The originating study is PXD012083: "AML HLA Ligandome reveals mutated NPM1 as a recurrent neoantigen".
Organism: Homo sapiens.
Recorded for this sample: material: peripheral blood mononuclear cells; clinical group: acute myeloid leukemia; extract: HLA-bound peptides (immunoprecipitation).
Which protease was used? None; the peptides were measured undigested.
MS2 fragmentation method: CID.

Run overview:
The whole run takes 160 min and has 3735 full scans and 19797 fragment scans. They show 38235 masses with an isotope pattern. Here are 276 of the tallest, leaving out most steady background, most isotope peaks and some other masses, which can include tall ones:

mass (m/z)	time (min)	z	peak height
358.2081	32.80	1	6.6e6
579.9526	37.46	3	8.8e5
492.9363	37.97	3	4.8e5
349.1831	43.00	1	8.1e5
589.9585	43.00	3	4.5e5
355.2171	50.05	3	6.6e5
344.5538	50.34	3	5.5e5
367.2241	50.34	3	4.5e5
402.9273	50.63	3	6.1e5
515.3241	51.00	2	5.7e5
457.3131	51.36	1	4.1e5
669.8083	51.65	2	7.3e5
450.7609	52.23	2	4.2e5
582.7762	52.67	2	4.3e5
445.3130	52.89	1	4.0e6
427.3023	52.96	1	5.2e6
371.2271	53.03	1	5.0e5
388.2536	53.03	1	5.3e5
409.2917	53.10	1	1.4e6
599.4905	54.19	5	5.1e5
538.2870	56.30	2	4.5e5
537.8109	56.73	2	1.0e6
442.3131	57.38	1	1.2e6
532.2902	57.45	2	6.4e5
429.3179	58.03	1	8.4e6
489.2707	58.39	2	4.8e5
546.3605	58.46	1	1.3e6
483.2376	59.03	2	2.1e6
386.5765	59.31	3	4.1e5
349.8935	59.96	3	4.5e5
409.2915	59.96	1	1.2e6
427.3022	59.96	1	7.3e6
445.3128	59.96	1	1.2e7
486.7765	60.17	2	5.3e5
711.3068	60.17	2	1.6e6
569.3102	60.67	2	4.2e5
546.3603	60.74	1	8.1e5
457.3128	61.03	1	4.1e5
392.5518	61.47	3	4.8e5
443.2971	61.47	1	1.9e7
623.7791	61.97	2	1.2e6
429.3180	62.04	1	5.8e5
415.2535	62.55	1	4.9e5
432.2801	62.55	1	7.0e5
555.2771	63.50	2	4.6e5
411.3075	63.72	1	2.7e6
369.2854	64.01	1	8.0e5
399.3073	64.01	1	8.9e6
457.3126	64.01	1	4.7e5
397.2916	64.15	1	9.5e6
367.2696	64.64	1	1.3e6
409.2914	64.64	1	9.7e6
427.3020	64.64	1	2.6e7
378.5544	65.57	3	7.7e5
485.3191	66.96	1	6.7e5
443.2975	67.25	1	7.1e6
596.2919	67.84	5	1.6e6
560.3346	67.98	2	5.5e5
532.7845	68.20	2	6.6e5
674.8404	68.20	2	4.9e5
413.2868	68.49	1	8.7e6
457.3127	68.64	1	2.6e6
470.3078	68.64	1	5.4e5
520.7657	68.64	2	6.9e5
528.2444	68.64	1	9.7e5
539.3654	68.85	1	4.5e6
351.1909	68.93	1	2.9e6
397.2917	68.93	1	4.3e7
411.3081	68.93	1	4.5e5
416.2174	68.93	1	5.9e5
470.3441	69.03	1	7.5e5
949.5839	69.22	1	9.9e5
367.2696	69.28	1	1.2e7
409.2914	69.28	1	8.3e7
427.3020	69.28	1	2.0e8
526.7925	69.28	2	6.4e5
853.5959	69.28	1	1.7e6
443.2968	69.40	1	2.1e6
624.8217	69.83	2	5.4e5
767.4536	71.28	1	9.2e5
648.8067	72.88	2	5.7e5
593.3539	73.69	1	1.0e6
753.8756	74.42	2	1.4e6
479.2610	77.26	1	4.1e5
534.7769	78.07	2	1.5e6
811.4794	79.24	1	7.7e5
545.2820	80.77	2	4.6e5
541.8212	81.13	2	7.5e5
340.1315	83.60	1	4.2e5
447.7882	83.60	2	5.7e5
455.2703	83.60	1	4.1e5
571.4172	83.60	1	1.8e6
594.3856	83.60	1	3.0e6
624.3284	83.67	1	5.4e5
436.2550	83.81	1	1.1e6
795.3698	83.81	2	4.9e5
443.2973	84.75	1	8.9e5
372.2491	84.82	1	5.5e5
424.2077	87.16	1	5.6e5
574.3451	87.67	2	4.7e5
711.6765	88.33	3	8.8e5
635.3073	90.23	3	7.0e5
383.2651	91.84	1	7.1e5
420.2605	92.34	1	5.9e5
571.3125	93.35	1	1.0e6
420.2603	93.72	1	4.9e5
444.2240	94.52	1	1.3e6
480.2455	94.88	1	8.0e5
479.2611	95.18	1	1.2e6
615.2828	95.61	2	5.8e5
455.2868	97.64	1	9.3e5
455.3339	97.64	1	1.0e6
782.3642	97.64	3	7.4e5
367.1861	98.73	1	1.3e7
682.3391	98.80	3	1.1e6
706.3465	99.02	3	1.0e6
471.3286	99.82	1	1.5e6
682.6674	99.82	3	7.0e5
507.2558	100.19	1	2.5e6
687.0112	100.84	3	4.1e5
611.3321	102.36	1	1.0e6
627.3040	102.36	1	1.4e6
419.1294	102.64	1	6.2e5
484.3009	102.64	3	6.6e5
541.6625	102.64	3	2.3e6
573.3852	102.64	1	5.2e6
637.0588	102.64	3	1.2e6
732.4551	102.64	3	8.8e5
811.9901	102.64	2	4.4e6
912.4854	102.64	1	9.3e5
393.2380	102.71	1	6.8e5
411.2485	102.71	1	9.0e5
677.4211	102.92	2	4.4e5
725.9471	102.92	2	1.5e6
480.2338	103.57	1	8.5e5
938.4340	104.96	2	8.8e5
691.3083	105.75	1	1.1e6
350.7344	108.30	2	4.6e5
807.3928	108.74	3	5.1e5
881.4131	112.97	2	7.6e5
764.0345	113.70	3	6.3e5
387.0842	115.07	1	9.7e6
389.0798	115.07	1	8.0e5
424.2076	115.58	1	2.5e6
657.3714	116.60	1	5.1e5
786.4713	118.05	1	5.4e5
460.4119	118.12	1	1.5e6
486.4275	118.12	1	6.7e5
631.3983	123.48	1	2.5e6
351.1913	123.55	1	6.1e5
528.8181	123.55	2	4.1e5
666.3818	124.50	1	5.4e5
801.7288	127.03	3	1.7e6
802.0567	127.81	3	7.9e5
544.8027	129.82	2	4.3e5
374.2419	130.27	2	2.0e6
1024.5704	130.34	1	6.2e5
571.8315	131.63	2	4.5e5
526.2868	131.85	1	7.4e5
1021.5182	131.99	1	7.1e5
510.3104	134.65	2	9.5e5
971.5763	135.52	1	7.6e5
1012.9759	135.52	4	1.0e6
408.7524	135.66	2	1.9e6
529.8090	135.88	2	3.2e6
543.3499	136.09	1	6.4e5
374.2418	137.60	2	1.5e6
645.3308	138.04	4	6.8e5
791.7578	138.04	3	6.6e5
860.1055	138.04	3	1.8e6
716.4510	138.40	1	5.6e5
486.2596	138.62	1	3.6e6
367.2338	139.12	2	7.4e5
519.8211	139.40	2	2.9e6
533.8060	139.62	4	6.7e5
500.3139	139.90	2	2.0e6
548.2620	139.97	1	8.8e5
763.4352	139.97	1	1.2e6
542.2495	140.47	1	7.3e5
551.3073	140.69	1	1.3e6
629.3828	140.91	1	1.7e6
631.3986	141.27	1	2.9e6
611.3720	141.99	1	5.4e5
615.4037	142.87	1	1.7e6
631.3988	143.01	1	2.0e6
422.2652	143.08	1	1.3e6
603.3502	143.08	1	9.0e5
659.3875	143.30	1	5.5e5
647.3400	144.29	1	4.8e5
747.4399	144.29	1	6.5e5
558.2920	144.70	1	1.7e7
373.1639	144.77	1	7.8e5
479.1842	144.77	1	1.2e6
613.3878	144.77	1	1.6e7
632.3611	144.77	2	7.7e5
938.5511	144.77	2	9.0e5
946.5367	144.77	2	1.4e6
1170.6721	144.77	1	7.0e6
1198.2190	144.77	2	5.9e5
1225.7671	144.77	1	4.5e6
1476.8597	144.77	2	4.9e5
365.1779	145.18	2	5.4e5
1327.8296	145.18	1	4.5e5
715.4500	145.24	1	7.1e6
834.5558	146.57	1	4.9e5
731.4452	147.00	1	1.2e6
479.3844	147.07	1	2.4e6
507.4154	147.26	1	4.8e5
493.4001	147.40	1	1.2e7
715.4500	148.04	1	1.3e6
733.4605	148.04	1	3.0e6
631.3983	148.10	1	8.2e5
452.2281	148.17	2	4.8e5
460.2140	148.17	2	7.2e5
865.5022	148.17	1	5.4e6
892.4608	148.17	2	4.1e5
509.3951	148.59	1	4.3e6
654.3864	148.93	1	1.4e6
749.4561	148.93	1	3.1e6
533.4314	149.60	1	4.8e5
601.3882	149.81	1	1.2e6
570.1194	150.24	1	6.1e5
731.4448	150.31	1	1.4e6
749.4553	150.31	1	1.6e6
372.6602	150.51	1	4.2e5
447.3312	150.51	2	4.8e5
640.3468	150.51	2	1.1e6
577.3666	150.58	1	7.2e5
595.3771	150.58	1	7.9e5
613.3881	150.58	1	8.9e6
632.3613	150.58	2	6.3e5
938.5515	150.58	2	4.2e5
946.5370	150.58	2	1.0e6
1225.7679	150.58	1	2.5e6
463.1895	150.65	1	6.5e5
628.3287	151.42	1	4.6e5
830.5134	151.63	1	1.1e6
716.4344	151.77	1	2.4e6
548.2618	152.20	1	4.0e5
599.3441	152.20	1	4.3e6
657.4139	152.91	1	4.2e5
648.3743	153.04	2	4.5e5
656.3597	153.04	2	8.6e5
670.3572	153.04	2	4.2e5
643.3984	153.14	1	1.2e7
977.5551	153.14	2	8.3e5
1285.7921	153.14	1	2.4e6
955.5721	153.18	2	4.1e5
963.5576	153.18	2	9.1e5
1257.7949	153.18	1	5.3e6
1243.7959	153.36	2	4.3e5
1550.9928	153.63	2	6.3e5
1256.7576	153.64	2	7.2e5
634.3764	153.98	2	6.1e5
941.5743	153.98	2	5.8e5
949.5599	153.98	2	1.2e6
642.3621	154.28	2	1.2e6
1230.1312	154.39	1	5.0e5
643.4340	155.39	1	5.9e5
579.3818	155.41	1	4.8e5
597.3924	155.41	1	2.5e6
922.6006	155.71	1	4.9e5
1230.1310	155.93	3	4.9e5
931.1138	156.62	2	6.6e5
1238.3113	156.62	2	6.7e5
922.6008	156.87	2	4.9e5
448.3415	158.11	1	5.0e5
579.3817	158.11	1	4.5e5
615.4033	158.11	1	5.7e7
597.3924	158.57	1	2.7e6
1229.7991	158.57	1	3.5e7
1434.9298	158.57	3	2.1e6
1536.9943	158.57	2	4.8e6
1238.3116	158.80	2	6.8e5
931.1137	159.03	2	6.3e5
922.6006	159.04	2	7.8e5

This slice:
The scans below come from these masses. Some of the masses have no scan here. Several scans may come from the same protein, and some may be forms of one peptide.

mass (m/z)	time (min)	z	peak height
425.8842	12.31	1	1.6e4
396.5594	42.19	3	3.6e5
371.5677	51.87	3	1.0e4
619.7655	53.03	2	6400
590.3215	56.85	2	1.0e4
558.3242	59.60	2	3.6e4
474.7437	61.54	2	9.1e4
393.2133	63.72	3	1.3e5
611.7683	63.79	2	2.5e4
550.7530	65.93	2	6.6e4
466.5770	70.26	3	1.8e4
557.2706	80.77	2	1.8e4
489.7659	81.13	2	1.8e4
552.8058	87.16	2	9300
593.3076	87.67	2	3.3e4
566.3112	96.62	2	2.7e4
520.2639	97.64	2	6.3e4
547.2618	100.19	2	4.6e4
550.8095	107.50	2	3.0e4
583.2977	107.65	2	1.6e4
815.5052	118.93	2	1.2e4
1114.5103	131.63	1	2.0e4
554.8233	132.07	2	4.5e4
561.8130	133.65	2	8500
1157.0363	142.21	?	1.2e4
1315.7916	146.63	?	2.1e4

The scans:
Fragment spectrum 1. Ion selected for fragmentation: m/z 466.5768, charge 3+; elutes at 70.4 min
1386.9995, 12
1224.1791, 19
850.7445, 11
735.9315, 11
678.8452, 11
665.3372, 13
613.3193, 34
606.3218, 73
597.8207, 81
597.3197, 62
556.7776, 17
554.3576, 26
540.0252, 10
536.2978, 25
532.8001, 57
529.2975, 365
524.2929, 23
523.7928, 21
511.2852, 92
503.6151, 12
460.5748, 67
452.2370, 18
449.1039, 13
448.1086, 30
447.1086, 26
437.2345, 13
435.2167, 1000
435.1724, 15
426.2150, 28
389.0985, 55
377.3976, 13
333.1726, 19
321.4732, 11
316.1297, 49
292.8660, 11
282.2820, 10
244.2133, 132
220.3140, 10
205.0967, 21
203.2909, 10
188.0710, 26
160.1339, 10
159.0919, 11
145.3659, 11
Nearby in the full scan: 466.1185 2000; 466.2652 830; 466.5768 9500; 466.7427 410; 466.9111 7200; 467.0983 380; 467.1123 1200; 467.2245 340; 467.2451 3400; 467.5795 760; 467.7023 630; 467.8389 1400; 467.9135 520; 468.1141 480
Assigned peaks: 205.0967 is y1, 435.2167 is y6^2, 556.7776 is y8^2, 613.3193 is y9^2, 529.2975 is b5, 532.8001 is b9^2, 597.3197 is b10^2, 316.1297 is y2-18, 426.2150 is y6-18^2, 511.2852 is b5-18, 523.7928 is b9-18^2, 460.5748 is precursor-18^3, 536.2978 is int. IREH, 159.0919 is W immonium, 524.2929 is b9-18^2 isotope, 597.8207 is b10^2 isotope
Possible identities:
- ATIKDIREHEW: 99%
Protein: 5'-AMP-activated protein kinase catalytic subunit alpha-1 (PRKAA1, Q13131) (or a close relative)

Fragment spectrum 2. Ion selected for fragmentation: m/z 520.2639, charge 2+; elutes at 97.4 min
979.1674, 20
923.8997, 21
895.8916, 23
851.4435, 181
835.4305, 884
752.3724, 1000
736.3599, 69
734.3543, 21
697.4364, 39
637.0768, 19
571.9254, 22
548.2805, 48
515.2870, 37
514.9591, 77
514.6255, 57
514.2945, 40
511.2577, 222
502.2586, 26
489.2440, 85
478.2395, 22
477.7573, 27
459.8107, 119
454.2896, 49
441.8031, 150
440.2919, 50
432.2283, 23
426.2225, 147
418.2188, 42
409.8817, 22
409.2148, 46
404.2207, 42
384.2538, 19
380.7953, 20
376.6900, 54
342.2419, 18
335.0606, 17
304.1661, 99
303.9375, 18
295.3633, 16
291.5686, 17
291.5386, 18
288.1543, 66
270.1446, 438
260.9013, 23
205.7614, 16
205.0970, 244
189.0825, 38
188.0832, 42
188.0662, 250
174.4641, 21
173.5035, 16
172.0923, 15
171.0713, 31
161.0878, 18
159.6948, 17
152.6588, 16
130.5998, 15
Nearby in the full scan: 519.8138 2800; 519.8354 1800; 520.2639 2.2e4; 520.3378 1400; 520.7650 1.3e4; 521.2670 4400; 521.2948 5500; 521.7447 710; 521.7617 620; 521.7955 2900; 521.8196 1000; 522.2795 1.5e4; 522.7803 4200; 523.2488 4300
Assigned peaks: 205.0970 is y1, 304.1661 is y2, 752.3724 is y6, 376.6900 is y6^2, 851.4435 is y7, 426.2225 is y7^2, 288.1543 is b3, 736.3599 is b7, 835.4305 is b8, 418.2188 is b8^2, 734.3543 is y6-18, 270.1446 is b3-18, 409.2148 is b8-18^2, 511.2577 is precursor-18^2, 548.2805 is int. PDHVV
Possible identities:
- TSVPDHVVW: 99%
Protein: Interferon-induced transmembrane protein 2 (IFITM2, Q01629) (or a close relative)

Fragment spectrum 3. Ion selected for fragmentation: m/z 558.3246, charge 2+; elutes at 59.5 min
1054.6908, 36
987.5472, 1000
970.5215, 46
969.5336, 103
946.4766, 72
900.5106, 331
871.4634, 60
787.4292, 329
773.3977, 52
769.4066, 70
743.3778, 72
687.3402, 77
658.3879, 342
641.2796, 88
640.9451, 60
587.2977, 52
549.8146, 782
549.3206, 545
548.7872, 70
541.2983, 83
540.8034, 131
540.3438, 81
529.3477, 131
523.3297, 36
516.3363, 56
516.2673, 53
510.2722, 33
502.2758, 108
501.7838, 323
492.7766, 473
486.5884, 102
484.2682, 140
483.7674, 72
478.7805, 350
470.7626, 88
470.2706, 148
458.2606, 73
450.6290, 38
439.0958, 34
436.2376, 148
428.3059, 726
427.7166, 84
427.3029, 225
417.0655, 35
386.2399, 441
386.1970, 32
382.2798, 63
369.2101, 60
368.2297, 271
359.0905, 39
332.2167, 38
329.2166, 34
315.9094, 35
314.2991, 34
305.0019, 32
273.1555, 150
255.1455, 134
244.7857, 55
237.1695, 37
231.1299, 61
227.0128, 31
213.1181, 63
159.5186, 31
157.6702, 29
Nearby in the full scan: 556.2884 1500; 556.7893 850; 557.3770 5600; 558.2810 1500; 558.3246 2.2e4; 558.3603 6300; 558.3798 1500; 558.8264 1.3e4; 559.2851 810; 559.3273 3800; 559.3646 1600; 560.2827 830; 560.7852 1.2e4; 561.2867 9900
Assigned peaks: 529.3477 is y4, 658.3879 is y5, 787.4292 is y6, 900.5106 is y7, 987.5472 is y8, 329.2166 is b3, 458.2606 is b4, 587.2977 is b5, 871.4634 is b7, 436.2376 is b7^2, 492.7766 is b8^2, 969.5336 is y8-18, 970.5215 is y8-17, 427.7166 is b7-17^2, 483.7674 is b8-18^2, 484.2682 is b8-17^2, 549.3206 is precursor-18^2, 549.8146 is precursor-17^2
Possible identities:
- KSIEERQLL: 99%
Protein: Transcription intermediary factor 1-alpha (TRIM24, O15164)

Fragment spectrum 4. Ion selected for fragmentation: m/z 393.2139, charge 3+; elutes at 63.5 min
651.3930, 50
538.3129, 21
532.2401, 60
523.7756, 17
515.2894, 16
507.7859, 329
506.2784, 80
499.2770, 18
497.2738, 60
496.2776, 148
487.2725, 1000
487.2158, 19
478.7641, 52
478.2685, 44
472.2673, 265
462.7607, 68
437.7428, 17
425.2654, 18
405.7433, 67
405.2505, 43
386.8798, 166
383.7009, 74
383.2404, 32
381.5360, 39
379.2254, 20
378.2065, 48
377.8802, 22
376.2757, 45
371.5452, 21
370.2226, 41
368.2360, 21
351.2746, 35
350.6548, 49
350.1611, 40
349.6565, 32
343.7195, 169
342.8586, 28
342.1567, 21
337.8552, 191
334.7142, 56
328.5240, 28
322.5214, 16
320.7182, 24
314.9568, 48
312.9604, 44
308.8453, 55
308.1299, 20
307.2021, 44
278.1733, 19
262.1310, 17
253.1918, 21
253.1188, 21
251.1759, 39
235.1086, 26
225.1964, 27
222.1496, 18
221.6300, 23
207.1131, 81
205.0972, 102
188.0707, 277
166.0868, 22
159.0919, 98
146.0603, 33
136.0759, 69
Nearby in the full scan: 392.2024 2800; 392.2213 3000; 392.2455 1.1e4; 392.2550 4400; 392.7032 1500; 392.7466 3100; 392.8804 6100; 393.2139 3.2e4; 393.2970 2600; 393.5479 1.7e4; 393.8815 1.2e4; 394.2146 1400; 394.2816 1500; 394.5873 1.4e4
Assigned peaks: 205.0972 is y1, 342.1567 is y2, 472.2673 is y7^2, 507.7859 is y8^2, 235.1086 is b2, 487.2725 is b8^2, 499.2770 is y8-17^2, 478.2685 is b8-18^2, 478.7641 is b8-17^2, 207.1131 is a2, 136.0759 is Y immonium, 159.0919 is W immonium
Possible identities:
- YAKRAFVHW: 98%
Protein: Tubulin alpha-1B chain (TUBA1B, P68363) (or a close relative)

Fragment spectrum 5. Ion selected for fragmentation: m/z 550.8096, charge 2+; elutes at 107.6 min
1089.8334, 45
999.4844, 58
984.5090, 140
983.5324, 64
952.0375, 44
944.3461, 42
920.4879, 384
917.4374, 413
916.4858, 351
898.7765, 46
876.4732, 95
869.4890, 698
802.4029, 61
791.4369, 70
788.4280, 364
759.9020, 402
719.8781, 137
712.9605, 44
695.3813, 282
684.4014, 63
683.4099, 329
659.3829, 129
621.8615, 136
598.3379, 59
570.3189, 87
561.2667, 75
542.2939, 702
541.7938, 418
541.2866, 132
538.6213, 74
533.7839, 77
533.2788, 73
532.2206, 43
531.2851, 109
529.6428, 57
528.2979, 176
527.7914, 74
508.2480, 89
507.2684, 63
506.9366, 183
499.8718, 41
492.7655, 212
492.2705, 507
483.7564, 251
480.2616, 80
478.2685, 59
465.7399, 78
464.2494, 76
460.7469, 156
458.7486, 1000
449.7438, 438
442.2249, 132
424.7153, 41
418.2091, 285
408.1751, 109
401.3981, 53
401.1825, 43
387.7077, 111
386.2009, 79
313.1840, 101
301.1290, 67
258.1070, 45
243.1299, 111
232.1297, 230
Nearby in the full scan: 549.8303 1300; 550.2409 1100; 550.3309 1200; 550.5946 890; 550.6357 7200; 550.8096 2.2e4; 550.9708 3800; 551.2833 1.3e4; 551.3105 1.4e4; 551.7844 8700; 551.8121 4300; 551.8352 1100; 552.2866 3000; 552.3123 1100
Assigned peaks: 232.1297 is y2, 418.2091 is y3, 531.2851 is y4, 659.3829 is y5, 788.4280 is y6, 916.4858 is y7, 458.7486 is y7^2, 313.1840 is b3, 442.2249 is b4, 570.3189 is b5, 683.4099 is b6, 869.4890 is b7, 983.5324 is b8, 492.2705 is b8^2, 401.1825 is y3-17, 386.2009 is y6-17^2, 449.7438 is y7-18^2, 483.7564 is b8-17^2, 541.7938 is precursor-18^2, 542.2939 is precursor-17^2, 258.1070 is int. QE, 301.1290 is int. WN
Possible identities:
- ALQEKLWNV: 99%
Protein: Integrator complex subunit 4 (INTS4, Q96HW7)
Likely also present: AIDQLHLEY, 2+, precursor 551.28. Ions: 561.2667 is y4, 791.4369 is b7, 917.4374 is y7, 920.4879 is b8

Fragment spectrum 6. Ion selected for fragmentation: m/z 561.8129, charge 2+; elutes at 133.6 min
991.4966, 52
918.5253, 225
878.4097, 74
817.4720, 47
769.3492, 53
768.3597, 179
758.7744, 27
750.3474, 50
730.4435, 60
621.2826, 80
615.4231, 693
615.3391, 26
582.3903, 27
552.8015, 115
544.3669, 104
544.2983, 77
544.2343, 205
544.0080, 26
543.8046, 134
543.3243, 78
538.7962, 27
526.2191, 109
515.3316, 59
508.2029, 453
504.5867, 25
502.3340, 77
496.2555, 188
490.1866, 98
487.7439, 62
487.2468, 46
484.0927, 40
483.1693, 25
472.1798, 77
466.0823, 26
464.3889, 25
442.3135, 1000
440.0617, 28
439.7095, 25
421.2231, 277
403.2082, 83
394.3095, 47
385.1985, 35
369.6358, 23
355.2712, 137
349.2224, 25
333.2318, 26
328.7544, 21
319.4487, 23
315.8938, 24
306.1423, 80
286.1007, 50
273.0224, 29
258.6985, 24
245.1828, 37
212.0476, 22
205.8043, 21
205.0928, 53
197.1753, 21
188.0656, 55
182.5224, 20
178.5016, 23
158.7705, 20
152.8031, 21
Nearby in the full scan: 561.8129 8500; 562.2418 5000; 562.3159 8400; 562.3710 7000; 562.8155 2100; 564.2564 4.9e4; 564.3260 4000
Assigned peaks: 205.0928 is y1, 306.1423 is y2, 508.2029 is y4, 621.2826 is y5, 768.3597 is y6, 355.2712 is b3, 502.3340 is b4, 615.4231 is b5, 730.4435 is b6, 817.4720 is b7, 918.5253 is b8, 490.1866 is y4-18, 750.3474 is y6-18, 552.8015 is precursor-18^2
Possible identities:
- KIIFIDSTW: 99%
Protein: tRNA-uridine aminocarboxypropyltransferase 1 (DTWD1, Q8N5C7)

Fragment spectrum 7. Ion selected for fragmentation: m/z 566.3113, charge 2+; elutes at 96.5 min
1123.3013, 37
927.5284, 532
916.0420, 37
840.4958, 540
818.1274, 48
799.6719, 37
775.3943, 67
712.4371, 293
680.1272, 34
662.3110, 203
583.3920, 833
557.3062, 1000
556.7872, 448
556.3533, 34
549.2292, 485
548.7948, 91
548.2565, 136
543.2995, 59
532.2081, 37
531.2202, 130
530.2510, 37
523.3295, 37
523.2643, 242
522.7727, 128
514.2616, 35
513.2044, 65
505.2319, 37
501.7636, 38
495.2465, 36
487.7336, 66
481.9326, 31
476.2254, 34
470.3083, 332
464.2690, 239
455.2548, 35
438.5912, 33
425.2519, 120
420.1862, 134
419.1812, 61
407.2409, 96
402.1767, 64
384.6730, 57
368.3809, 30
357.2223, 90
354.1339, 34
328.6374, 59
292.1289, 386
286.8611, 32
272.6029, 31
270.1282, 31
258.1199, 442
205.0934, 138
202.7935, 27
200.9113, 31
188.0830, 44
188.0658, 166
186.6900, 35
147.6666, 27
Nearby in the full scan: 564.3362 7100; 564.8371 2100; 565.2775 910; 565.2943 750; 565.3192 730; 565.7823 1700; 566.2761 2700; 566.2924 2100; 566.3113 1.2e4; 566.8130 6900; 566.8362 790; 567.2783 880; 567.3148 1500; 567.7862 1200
Assigned peaks: 205.0934 is y1, 292.1289 is y2, 420.1862 is y3, 549.2292 is y4, 662.3110 is y5, 775.3943 is y6, 357.2223 is b3, 470.3083 is b4, 583.3920 is b5, 712.4371 is b6, 840.4958 is b7, 927.5284 is b8, 464.2690 is b8^2, 402.1767 is y3-18, 531.2202 is y4-18, 532.2081 is y4-17, 455.2548 is b8-18^2, 557.3062 is precursor-18^2
Possible identities:
- RTVIIEQSW: 99%
Protein: 60 kDa heat shock protein, mitochondrial (HSPD1, P10809)

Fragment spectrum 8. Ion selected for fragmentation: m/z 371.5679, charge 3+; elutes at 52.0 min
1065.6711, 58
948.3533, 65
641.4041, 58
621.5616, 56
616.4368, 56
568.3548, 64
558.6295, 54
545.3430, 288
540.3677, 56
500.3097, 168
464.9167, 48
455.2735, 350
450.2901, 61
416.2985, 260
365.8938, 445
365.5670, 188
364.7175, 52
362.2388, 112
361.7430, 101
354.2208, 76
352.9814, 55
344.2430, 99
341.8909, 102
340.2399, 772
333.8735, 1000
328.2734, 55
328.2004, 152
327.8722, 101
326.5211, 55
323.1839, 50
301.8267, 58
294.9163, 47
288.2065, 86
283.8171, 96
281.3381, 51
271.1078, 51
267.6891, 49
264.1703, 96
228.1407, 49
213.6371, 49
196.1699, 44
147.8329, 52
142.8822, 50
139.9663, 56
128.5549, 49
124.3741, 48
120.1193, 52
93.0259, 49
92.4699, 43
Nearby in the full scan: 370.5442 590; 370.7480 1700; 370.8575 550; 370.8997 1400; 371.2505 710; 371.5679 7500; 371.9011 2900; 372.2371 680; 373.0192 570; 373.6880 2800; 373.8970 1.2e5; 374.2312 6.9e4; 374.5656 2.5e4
Assigned peaks: 288.2065 is y2, 416.2985 is y3, 545.3430 is y4, 450.2901 is y7^2, 455.2735 is b4, 228.1407 is b4^2, 568.3548 is b5, 264.1703 is y4-18^2, 641.4041 is y5-17, 540.3677 is a5, 365.5670 is precursor-18^3, 365.8938 is precursor-17^3
Possible identities:
- GRLQIEKRL: 99%
Protein: DNA-directed RNA polymerase, mitochondrial (POLRMT, O00411)

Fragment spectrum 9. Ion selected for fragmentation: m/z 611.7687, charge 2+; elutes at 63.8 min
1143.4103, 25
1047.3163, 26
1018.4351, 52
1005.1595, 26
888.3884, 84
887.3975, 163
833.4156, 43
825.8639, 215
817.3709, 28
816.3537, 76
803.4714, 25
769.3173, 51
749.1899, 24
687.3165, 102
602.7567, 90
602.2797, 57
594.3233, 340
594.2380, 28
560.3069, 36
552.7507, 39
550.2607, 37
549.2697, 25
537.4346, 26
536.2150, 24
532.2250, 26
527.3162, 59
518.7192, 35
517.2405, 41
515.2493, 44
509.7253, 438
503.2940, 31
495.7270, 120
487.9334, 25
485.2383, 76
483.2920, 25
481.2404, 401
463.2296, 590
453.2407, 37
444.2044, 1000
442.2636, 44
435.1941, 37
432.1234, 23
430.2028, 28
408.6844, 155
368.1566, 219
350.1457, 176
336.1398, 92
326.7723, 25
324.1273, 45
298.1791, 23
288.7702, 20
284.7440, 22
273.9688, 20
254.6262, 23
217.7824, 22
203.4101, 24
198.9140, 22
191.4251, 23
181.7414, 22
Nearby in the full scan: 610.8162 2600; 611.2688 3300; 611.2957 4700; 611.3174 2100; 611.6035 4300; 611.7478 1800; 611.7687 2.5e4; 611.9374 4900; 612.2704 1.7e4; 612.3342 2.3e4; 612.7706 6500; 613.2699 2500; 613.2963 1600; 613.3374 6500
Assigned peaks: 336.1398 is y2, 536.2150 is y4, 550.2607 is b4, 687.3165 is b5, 816.3537 is b6, 408.6844 is b6^2, 887.3975 is b7, 444.2044 is b7^2, 1018.4351 is b8, 509.7253 is b8^2, 435.1941 is b7-18^2, 602.7567 is precursor-18^2
Possible identities:
- RTYEHEAMW: 99%
Protein: Serine-protein kinase ATM (ATM, Q13315)

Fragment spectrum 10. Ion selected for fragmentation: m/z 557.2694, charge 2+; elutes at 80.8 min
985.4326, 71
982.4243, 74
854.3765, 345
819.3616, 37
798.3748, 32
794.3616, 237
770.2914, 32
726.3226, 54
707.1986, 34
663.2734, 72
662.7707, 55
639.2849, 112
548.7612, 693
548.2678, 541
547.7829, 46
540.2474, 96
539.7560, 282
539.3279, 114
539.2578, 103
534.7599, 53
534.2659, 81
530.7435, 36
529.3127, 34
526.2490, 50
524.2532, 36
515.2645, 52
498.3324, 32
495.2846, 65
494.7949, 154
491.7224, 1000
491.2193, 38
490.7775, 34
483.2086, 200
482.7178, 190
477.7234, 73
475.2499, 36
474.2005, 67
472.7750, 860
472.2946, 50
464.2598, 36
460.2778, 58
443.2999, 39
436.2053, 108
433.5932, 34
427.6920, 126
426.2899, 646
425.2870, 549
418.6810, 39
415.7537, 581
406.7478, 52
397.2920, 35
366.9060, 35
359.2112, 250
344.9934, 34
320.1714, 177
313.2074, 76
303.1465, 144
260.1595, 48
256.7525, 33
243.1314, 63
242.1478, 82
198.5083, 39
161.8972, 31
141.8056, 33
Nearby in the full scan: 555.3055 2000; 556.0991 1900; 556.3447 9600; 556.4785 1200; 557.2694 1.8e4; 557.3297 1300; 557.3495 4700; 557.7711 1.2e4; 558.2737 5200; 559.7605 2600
Assigned peaks: 260.1595 is y2, 475.2499 is y4, 794.3616 is y7, 320.1714 is b2, 524.2532 is b4, 639.2849 is b5, 726.3226 is b6, 854.3765 is b7, 427.6920 is b7^2, 982.4243 is b8, 491.7224 is b8^2, 242.1478 is y2-18, 243.1314 is y2-17, 303.1465 is b2-17, 418.6810 is b7-18^2, 482.7178 is b8-18^2, 483.2086 is b8-17^2, 548.2678 is precursor-18^2, 548.7612 is precursor-17^2
Possible identities:
- YRFGDSQQL: 99%
Protein: Microtubule-actin cross-linking factor 1, isoforms 1/2/3/4/5 (MACF1, Q9UPN3)

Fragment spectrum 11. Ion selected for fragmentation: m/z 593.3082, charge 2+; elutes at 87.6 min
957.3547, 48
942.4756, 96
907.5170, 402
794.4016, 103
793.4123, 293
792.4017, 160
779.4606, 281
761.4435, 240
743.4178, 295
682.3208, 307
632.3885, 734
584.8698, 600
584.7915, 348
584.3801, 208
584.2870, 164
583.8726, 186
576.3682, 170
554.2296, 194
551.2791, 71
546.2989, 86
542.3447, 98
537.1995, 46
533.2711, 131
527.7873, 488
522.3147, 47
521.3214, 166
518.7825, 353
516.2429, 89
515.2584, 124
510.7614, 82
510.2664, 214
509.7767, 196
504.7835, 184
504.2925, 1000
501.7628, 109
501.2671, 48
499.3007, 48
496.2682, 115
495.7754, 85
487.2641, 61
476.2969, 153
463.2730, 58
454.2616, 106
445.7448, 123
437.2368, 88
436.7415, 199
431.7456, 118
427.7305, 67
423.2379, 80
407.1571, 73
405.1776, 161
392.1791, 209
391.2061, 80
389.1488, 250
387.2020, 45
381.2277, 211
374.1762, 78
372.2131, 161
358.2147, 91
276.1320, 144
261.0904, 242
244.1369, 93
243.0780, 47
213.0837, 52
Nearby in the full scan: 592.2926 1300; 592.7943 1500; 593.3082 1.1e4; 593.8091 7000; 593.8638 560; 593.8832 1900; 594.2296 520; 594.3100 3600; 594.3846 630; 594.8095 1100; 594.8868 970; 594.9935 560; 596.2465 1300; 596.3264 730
Assigned peaks: 407.1571 is y3, 554.2296 is y4, 682.3208 is y5, 942.4756 is y7, 244.1369 is b2, 391.2061 is b3, 504.2925 is b4, 632.3885 is b5, 779.4606 is b6, 907.5170 is b7, 454.2616 is b7^2, 518.7825 is b8^2, 261.0904 is y2-18, 389.1488 is y3-18, 537.1995 is y4-17, 374.1762 is b3-17, 487.2641 is b4-17, 761.4435 is b6-18, 381.2277 is b6-18^2, 445.7448 is b7-17^2, 509.7767 is b8-18^2, 510.2664 is b8-17^2, 476.2969 is a4, 584.7915 is precursor-17^2, 276.1320 is int. FQ, 405.1776 is int. FQE, 533.2711 is int. KFQE
Possible identities:
- SRFIKFQEM: 99%
Protein: DNA replication licensing factor MCM7 (MCM7, P33993)

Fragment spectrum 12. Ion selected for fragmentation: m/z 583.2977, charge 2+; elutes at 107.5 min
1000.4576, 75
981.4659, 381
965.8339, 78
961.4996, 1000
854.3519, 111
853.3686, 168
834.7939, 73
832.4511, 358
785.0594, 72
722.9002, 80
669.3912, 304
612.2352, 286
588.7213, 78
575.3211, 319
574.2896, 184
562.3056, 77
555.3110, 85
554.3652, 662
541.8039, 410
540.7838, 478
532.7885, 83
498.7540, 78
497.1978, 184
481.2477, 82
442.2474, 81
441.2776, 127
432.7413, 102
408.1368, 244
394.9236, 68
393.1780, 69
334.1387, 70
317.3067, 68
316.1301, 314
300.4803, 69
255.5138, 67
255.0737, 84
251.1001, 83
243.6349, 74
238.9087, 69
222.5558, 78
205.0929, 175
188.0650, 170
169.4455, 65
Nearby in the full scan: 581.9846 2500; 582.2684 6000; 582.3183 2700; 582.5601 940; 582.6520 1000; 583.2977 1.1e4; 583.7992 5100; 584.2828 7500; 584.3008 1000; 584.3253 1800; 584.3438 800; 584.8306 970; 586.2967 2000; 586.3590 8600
Assigned peaks: 334.1387 is y2, 497.1978 is y3, 612.2352 is y4, 853.3686 is y6, 981.4659 is y7, 441.2776 is b4, 554.3652 is b5, 669.3912 is b6, 832.4511 is b7, 961.4996 is b8, 481.2477 is b8^2, 316.1301 is y2-18, 574.2896 is precursor-18^2, 408.1368 is int. DYE
Possible identities:
- AIKQLDYEW: 99%
Protein: 5'-AMP-activated protein kinase catalytic subunit alpha-1 (PRKAA1, Q13131)

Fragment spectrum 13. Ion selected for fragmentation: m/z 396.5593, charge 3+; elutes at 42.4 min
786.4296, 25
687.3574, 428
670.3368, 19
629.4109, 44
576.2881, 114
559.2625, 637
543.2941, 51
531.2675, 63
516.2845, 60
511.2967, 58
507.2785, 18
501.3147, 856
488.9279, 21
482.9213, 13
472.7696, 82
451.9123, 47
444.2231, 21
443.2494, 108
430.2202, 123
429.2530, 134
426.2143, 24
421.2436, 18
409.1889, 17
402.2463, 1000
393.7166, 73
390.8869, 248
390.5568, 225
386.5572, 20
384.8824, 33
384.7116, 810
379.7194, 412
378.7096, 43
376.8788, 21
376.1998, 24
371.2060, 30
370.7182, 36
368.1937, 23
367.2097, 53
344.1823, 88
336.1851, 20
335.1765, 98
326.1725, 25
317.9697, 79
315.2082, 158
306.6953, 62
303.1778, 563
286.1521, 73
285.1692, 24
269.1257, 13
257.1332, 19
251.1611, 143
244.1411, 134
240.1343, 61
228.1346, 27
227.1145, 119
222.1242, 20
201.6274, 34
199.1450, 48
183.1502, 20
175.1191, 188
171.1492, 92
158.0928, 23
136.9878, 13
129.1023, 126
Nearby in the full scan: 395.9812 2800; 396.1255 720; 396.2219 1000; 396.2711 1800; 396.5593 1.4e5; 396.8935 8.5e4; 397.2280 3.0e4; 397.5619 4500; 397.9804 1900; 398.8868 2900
Assigned peaks: 175.1191 is y1, 303.1778 is y2, 402.2463 is y3, 201.6274 is y3^2, 501.3147 is y4, 251.1611 is y4^2, 629.4109 is y5, 315.2082 is y5^2, 472.7696 is y7^2, 244.1411 is b2, 430.2202 is b3, 559.2625 is b4, 687.3574 is b5, 344.1823 is b5^2, 786.4296 is b6, 393.7166 is b6^2, 443.2494 is b7^2, 507.2785 is b8^2, 158.0928 is y1-17, 285.1692 is y2-18, 286.1521 is y2-17, 306.6953 is y5-17^2, 227.1145 is b2-17, 670.3368 is b5-17, 335.1765 is b5-18^2, 384.7116 is b6-18^2, 531.2675 is a4, 390.5568 is precursor-18^3, 390.8869 is precursor-17^3, 171.1492 is int. VV-28, 199.1450 is int. VV, 228.1346 is int. VQ, 426.2143 is int. WEK-18, 444.2231 is int. WEK, 543.2941 is int. WEKV
Possible identities:
- SRWEKVVQR: 99%
Protein: Microtubule-actin cross-linking factor 1, isoforms 1/2/3/4/5 (MACF1, Q9UPN3) (or a close relative)

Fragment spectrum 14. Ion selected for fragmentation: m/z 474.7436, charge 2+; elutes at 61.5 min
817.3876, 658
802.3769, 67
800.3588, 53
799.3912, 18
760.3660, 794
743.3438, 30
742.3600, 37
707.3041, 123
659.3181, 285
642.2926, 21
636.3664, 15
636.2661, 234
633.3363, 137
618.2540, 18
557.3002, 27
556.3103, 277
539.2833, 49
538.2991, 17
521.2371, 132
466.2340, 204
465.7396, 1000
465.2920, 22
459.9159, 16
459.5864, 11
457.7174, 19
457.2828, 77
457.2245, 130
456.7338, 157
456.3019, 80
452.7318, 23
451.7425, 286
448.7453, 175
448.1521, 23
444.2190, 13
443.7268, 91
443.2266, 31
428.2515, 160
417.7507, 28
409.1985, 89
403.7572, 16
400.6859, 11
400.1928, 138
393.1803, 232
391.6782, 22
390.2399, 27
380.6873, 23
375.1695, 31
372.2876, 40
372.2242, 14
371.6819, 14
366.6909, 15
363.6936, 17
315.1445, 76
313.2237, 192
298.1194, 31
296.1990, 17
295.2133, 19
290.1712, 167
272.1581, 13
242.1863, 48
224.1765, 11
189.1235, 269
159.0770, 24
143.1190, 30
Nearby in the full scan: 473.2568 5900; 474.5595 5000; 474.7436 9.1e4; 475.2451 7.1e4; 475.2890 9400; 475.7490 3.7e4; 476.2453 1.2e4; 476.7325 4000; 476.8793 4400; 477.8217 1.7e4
Assigned peaks: 189.1235 is y2, 290.1712 is y3, 393.1803 is y4, 521.2371 is y5, 636.2661 is y6, 707.3041 is y7, 242.1863 is b2, 313.2237 is b3, 428.2515 is b4, 556.3103 is b5, 659.3181 is b6, 760.3660 is b7, 380.6873 is b7^2, 817.3876 is b8, 409.1985 is b8^2, 272.1581 is y3-18, 375.1695 is y4-18, 618.2540 is y6-18, 802.3769 is y8-18, 224.1765 is b2-18, 295.2133 is b3-18, 296.1990 is b3-17, 538.2991 is b5-18, 539.2833 is b5-17, 642.2926 is b6-17, 742.3600 is b7-18, 743.3438 is b7-17, 371.6819 is b7-18^2, 800.3588 is b8-17, 400.1928 is b8-18^2, 400.6859 is b8-17^2, 465.7396 is precursor-18^2, 466.2340 is precursor-17^2, 159.0770 is int. TG, 448.1521 is int. DQCT
Possible identities:
- KLADQCTGL: 99%
Protein: Tubulin alpha-1B chain (TUBA1B, P68363) (or a close relative)

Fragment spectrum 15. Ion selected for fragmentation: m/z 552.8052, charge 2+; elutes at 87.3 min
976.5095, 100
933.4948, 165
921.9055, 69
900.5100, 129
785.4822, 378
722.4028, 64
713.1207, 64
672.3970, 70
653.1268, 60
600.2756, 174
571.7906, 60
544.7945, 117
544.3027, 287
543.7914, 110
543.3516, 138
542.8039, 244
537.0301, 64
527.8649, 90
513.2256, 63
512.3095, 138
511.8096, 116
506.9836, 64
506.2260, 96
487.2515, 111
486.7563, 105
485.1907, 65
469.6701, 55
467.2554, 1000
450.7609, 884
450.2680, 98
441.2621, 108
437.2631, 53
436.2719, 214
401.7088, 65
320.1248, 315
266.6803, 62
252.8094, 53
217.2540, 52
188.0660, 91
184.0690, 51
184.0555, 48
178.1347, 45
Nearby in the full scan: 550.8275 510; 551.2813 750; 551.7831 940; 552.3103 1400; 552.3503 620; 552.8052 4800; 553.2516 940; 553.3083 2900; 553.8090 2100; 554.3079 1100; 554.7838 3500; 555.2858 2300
Assigned peaks: 320.1248 is y2, 976.5095 is y8, 672.3970 is b6, 785.4822 is b7, 900.5100 is b8, 450.7609 is b8^2, 543.7914 is precursor-18^2, 544.3027 is precursor-17^2
Possible identities:
- KSKQSLIDW: 95%
Protein: Proteasome adapter and scaffold protein ECM29 (ECPAS, Q5VYK3)

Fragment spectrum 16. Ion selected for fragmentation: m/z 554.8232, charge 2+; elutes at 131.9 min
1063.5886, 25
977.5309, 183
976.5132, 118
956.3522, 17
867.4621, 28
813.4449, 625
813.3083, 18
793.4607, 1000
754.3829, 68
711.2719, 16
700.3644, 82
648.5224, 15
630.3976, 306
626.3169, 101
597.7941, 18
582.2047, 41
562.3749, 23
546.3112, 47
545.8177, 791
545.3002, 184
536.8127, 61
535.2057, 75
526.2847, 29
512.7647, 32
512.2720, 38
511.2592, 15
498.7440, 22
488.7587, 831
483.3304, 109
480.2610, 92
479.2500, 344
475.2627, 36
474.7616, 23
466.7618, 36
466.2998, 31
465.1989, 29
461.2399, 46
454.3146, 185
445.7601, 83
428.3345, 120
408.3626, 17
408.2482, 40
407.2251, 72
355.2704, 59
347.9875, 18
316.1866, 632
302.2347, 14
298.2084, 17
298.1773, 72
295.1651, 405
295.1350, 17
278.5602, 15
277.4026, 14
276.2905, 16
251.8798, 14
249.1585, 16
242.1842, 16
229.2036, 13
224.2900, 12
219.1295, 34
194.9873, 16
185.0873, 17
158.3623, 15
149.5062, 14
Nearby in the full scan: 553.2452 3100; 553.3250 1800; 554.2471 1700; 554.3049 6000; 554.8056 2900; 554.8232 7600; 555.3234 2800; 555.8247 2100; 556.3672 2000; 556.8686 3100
Assigned peaks: 316.1866 is y3, 479.2500 is y4, 626.3169 is y5, 754.3829 is y6, 867.4621 is y7, 242.1842 is b2, 355.2704 is b3, 483.3304 is b4, 630.3976 is b5, 793.4607 is b6, 445.7601 is b7^2, 298.1773 is y3-18, 461.2399 is y4-18, 466.2998 is b4-17, 545.8177 is precursor-18^2, 546.3112 is precursor-17^2
Possible identities:
- KLLQFYPSL: 99%
Protein: Linker for activation of T-cells family member 2 (LAT2, Q9GZY6)

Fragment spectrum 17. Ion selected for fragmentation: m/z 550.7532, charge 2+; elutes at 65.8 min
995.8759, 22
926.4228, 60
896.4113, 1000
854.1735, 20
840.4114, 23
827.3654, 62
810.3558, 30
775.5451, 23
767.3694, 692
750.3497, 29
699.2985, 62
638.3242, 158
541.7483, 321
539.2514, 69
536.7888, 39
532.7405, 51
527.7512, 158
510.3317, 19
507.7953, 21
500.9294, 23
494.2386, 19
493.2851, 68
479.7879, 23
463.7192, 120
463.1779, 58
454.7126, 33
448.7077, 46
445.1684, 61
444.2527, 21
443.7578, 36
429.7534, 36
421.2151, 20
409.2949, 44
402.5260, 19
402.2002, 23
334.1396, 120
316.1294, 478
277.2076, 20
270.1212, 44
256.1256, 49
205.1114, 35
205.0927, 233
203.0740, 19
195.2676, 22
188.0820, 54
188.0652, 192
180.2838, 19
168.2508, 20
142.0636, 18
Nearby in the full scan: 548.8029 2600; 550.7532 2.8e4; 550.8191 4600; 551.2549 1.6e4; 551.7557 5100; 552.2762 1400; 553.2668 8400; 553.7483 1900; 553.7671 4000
Assigned peaks: 334.1396 is y2, 463.1779 is y3, 699.2985 is y5, 827.3654 is y6, 926.4228 is y7, 463.7192 is y7^2, 402.2002 is b4, 539.2514 is b5, 638.3242 is b6, 767.3694 is b7, 896.4113 is b8, 448.7077 is b8^2, 316.1294 is y2-18, 445.1684 is y3-18, 810.3558 is y6-17, 454.7126 is y7-18^2, 256.1256 is b3-18, 750.3497 is b7-17, 541.7483 is precursor-18^2
Possible identities:
- SSVQHVEEW: 99%
Protein: Integrin alpha-E (ITGAE, P38570)

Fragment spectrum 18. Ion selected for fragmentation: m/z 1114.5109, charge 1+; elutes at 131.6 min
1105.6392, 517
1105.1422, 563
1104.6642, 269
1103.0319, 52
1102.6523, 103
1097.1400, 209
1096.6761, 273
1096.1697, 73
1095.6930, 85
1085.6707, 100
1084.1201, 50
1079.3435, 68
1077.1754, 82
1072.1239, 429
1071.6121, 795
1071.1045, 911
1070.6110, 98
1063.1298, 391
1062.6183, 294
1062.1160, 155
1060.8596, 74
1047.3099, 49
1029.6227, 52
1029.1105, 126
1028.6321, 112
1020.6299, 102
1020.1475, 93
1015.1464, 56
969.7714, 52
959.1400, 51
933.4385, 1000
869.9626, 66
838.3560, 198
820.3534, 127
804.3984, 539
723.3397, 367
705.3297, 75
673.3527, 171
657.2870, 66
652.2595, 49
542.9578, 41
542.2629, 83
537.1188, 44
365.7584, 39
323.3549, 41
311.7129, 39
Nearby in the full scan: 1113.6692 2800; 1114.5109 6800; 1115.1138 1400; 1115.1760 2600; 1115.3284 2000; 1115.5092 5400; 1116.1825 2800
Assigned peaks: 723.3397 is y6, 838.3560 is y7, 673.3527 is b6, 804.3984 is b7, 933.4385 is b8, 705.3297 is y6-18, 820.3534 is y7-18, 542.2629 is int. PIAME
Possible identities:
- YIDPIAMEY: 99%
Protein: Linker for activation of T-cells family member 2 (LAT2, Q9GZY6)

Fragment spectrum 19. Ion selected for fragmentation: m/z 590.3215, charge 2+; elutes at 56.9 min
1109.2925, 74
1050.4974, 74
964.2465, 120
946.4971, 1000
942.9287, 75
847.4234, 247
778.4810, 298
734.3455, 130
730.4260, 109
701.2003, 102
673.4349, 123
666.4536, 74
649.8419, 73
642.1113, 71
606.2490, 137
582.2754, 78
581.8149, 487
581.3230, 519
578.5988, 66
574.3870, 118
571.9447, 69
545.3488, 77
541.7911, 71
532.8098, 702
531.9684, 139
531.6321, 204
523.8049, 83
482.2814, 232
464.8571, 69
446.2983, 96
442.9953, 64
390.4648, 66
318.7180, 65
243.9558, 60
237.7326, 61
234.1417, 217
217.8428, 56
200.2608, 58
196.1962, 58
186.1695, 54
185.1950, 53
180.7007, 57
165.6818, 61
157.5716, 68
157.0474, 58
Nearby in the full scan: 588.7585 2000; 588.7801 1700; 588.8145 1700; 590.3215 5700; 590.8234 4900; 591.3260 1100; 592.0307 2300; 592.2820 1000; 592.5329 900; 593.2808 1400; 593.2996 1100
Assigned peaks: 234.1417 is y2, 446.2983 is y4, 574.3870 is y5, 778.4810 is y7, 482.2814 is y9^2, 532.8098 is y10^2, 606.2490 is b6, 734.3455 is b7, 847.4234 is b8, 946.4971 is b9, 523.8049 is y10-18^2, 581.3230 is precursor-18^2, 581.8149 is precursor-17^2
Possible identities:
- DTGQGFKLVKS: 99%
Protein: Transmembrane protein 168 (TMEM168, Q9H0V1)

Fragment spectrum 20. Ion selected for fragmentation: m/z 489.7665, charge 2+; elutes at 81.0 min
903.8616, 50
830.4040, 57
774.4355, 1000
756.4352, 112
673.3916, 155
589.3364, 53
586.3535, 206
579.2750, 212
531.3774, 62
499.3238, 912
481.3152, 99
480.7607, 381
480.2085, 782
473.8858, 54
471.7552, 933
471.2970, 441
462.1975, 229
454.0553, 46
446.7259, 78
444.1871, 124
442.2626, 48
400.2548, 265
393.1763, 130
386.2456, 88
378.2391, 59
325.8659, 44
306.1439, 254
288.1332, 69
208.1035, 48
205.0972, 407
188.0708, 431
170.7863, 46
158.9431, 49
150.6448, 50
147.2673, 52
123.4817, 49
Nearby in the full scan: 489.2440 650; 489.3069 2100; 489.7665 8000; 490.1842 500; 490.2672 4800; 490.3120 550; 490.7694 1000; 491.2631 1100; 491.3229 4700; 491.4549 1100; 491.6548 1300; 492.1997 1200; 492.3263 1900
Assigned peaks: 205.0972 is y1, 306.1439 is y2, 393.1763 is y3, 480.2085 is y4, 579.2750 is y5, 400.2548 is b4, 499.3238 is b5, 586.3535 is b6, 673.3916 is b7, 774.4355 is b8, 288.1332 is y2-18, 462.1975 is y4-18, 481.3152 is b5-18, 480.7607 is precursor-18^2
Possible identities:
- KTGLVSSTW: 99%
Protein: DCC-interacting protein 13-alpha (APPL1, Q9UKG1)

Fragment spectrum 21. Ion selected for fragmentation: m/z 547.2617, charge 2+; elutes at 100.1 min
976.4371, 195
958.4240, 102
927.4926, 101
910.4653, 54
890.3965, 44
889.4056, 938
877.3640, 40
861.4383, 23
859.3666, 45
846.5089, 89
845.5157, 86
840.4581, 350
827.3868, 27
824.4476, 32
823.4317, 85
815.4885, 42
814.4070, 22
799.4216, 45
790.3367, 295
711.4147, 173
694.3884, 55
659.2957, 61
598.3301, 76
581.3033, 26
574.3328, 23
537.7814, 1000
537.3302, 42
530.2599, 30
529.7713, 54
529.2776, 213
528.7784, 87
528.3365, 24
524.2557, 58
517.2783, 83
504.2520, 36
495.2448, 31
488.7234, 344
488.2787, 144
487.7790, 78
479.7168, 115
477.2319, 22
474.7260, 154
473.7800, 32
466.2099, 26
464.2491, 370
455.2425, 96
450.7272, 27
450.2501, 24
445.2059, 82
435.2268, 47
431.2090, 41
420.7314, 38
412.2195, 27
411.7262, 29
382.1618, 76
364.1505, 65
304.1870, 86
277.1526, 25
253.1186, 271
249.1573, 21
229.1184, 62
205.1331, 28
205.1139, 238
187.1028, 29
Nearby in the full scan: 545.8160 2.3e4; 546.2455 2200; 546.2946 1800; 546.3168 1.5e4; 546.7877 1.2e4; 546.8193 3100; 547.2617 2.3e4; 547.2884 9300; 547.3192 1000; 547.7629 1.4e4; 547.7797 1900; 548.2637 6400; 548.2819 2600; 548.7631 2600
Assigned peaks: 304.1870 is y3, 435.2268 is y4, 659.2957 is b5, 790.3367 is b6, 889.4056 is b7, 445.2059 is b7^2, 976.4371 is b8, 488.7234 is b8^2, 958.4240 is b8-18, 479.7168 is b8-18^2
Possible identities:
- YMNHIMVSV: 99%
Protein: Transcription factor ETV6 (ETV6, P41212)

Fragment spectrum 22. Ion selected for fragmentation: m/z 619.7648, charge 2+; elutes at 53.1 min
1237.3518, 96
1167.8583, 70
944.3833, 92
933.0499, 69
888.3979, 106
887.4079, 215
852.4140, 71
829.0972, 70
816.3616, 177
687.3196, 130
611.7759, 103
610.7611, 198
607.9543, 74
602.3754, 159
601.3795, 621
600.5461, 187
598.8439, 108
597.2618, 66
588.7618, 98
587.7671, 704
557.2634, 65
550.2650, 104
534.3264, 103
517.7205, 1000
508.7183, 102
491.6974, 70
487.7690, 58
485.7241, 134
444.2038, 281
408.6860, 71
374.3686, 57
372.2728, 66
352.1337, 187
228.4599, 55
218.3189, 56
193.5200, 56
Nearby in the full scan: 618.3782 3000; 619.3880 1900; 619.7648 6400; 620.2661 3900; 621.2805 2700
Compared with scan 9, the neutral mass is about 15.99 Da heavier. Shared peaks include that scan's b4, b5, b6, b6^2, b7 and b7^2. Moved by the same mass, divided by the ion's charge: that scan's b8^2 to 517.7205, y2 to 352.1337.
Assigned peaks: 352.1337 is y2, 550.2650 is b4, 687.3196 is b5, 816.3616 is b6, 408.6860 is b6^2, 887.4079 is b7, 444.2038 is b7^2, 517.7205 is b8^2, 508.7183 is b8-18^2, 587.7671 is precursor-64^2, 610.7611 is precursor-18^2
Possible identities:
- RTYEHEAM[Oxidation]W: 98%
Protein: Serine-protein kinase ATM (ATM, Q13315)

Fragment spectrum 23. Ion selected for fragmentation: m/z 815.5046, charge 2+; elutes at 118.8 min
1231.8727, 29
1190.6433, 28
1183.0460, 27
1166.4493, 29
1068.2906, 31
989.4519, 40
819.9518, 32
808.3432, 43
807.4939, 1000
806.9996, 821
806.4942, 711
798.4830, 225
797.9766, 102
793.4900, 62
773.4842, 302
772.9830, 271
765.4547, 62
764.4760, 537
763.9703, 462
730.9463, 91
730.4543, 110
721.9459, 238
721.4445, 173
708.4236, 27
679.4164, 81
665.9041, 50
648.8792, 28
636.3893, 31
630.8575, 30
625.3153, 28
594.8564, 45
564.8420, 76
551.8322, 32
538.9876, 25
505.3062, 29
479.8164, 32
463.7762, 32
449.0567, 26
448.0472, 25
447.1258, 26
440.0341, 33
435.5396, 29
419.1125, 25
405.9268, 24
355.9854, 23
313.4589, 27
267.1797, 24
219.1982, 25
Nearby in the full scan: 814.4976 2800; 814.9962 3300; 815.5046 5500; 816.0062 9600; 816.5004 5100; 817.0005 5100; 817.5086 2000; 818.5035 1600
Assigned peaks: no assignments
Possible identities: no peptide assigned

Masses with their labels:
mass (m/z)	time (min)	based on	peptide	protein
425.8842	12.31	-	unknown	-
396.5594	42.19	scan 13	SRWEKVVQR	MACF1 (or a close relative)
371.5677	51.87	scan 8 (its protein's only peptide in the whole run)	GRLQIEKRL	POLRMT (rests on one peptide)
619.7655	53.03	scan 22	RTYEHEAM[Oxidation]W	ATM
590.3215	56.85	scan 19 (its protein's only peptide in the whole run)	DTGQGFKLVKS	TMEM168 (rests on one peptide)
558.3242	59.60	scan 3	KSIEERQLL	TRIM24
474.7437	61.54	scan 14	KLADQCTGL	TUBA1B (or a close relative)
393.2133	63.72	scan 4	YAKRAFVHW	TUBA1B (or a close relative)
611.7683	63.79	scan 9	RTYEHEAMW	ATM
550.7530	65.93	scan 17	SSVQHVEEW	ITGAE
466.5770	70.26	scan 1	ATIKDIREHEW	PRKAA1 (or a close relative)
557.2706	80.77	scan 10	YRFGDSQQL	MACF1
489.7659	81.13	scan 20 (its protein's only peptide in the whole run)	KTGLVSSTW	APPL1 (rests on one peptide)
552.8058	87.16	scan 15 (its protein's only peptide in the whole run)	KSKQSLIDW	ECPAS (rests on one peptide)
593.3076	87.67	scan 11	SRFIKFQEM	MCM7
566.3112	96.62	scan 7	RTVIIEQSW	HSPD1
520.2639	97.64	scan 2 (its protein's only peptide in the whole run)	TSVPDHVVW	IFITM2 (or a close relative) (rests on one peptide)
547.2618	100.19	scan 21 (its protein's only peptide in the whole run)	YMNHIMVSV	ETV6 (rests on one peptide)
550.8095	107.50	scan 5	ALQEKLWNV	INTS4
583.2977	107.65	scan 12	AIKQLDYEW	PRKAA1
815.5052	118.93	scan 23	unknown	-
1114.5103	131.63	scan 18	YIDPIAMEY	LAT2
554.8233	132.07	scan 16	KLLQFYPSL	LAT2
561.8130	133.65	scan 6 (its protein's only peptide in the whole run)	KIIFIDSTW	DTWD1 (rests on one peptide)
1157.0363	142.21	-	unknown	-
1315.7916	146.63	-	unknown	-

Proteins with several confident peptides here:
- Scans 1 and 12: 2 peptides of 5'-AMP-activated protein kinase catalytic subunit alpha-1 (PRKAA1, Q13131). These scans cover residues 268-278 and 427-435 of its 559 residues. 1 of the peptides could also come from a close relative.
- Scans 4 and 14: 2 peptides of Tubulin alpha-1B chain (TUBA1B, P68363). These scans cover residues 124-132 and 399-407 of its 451 residues. Each could also come from a close relative.
- Scans 10 and 13: 2 peptides of Microtubule-actin cross-linking factor 1, isoforms 1/2/3/4/5 (MACF1, Q9UPN3). These scans cover residues 6530-6538 and 7149-7157 of its 7388 residues. 1 of the peptides could also come from a close relative.
- Scans 16 and 18: 2 peptides of Linker for activation of T-cells family member 2 (LAT2, Q9GZY6). These scans cover residues 79-87 and 110-118 of its 243 residues.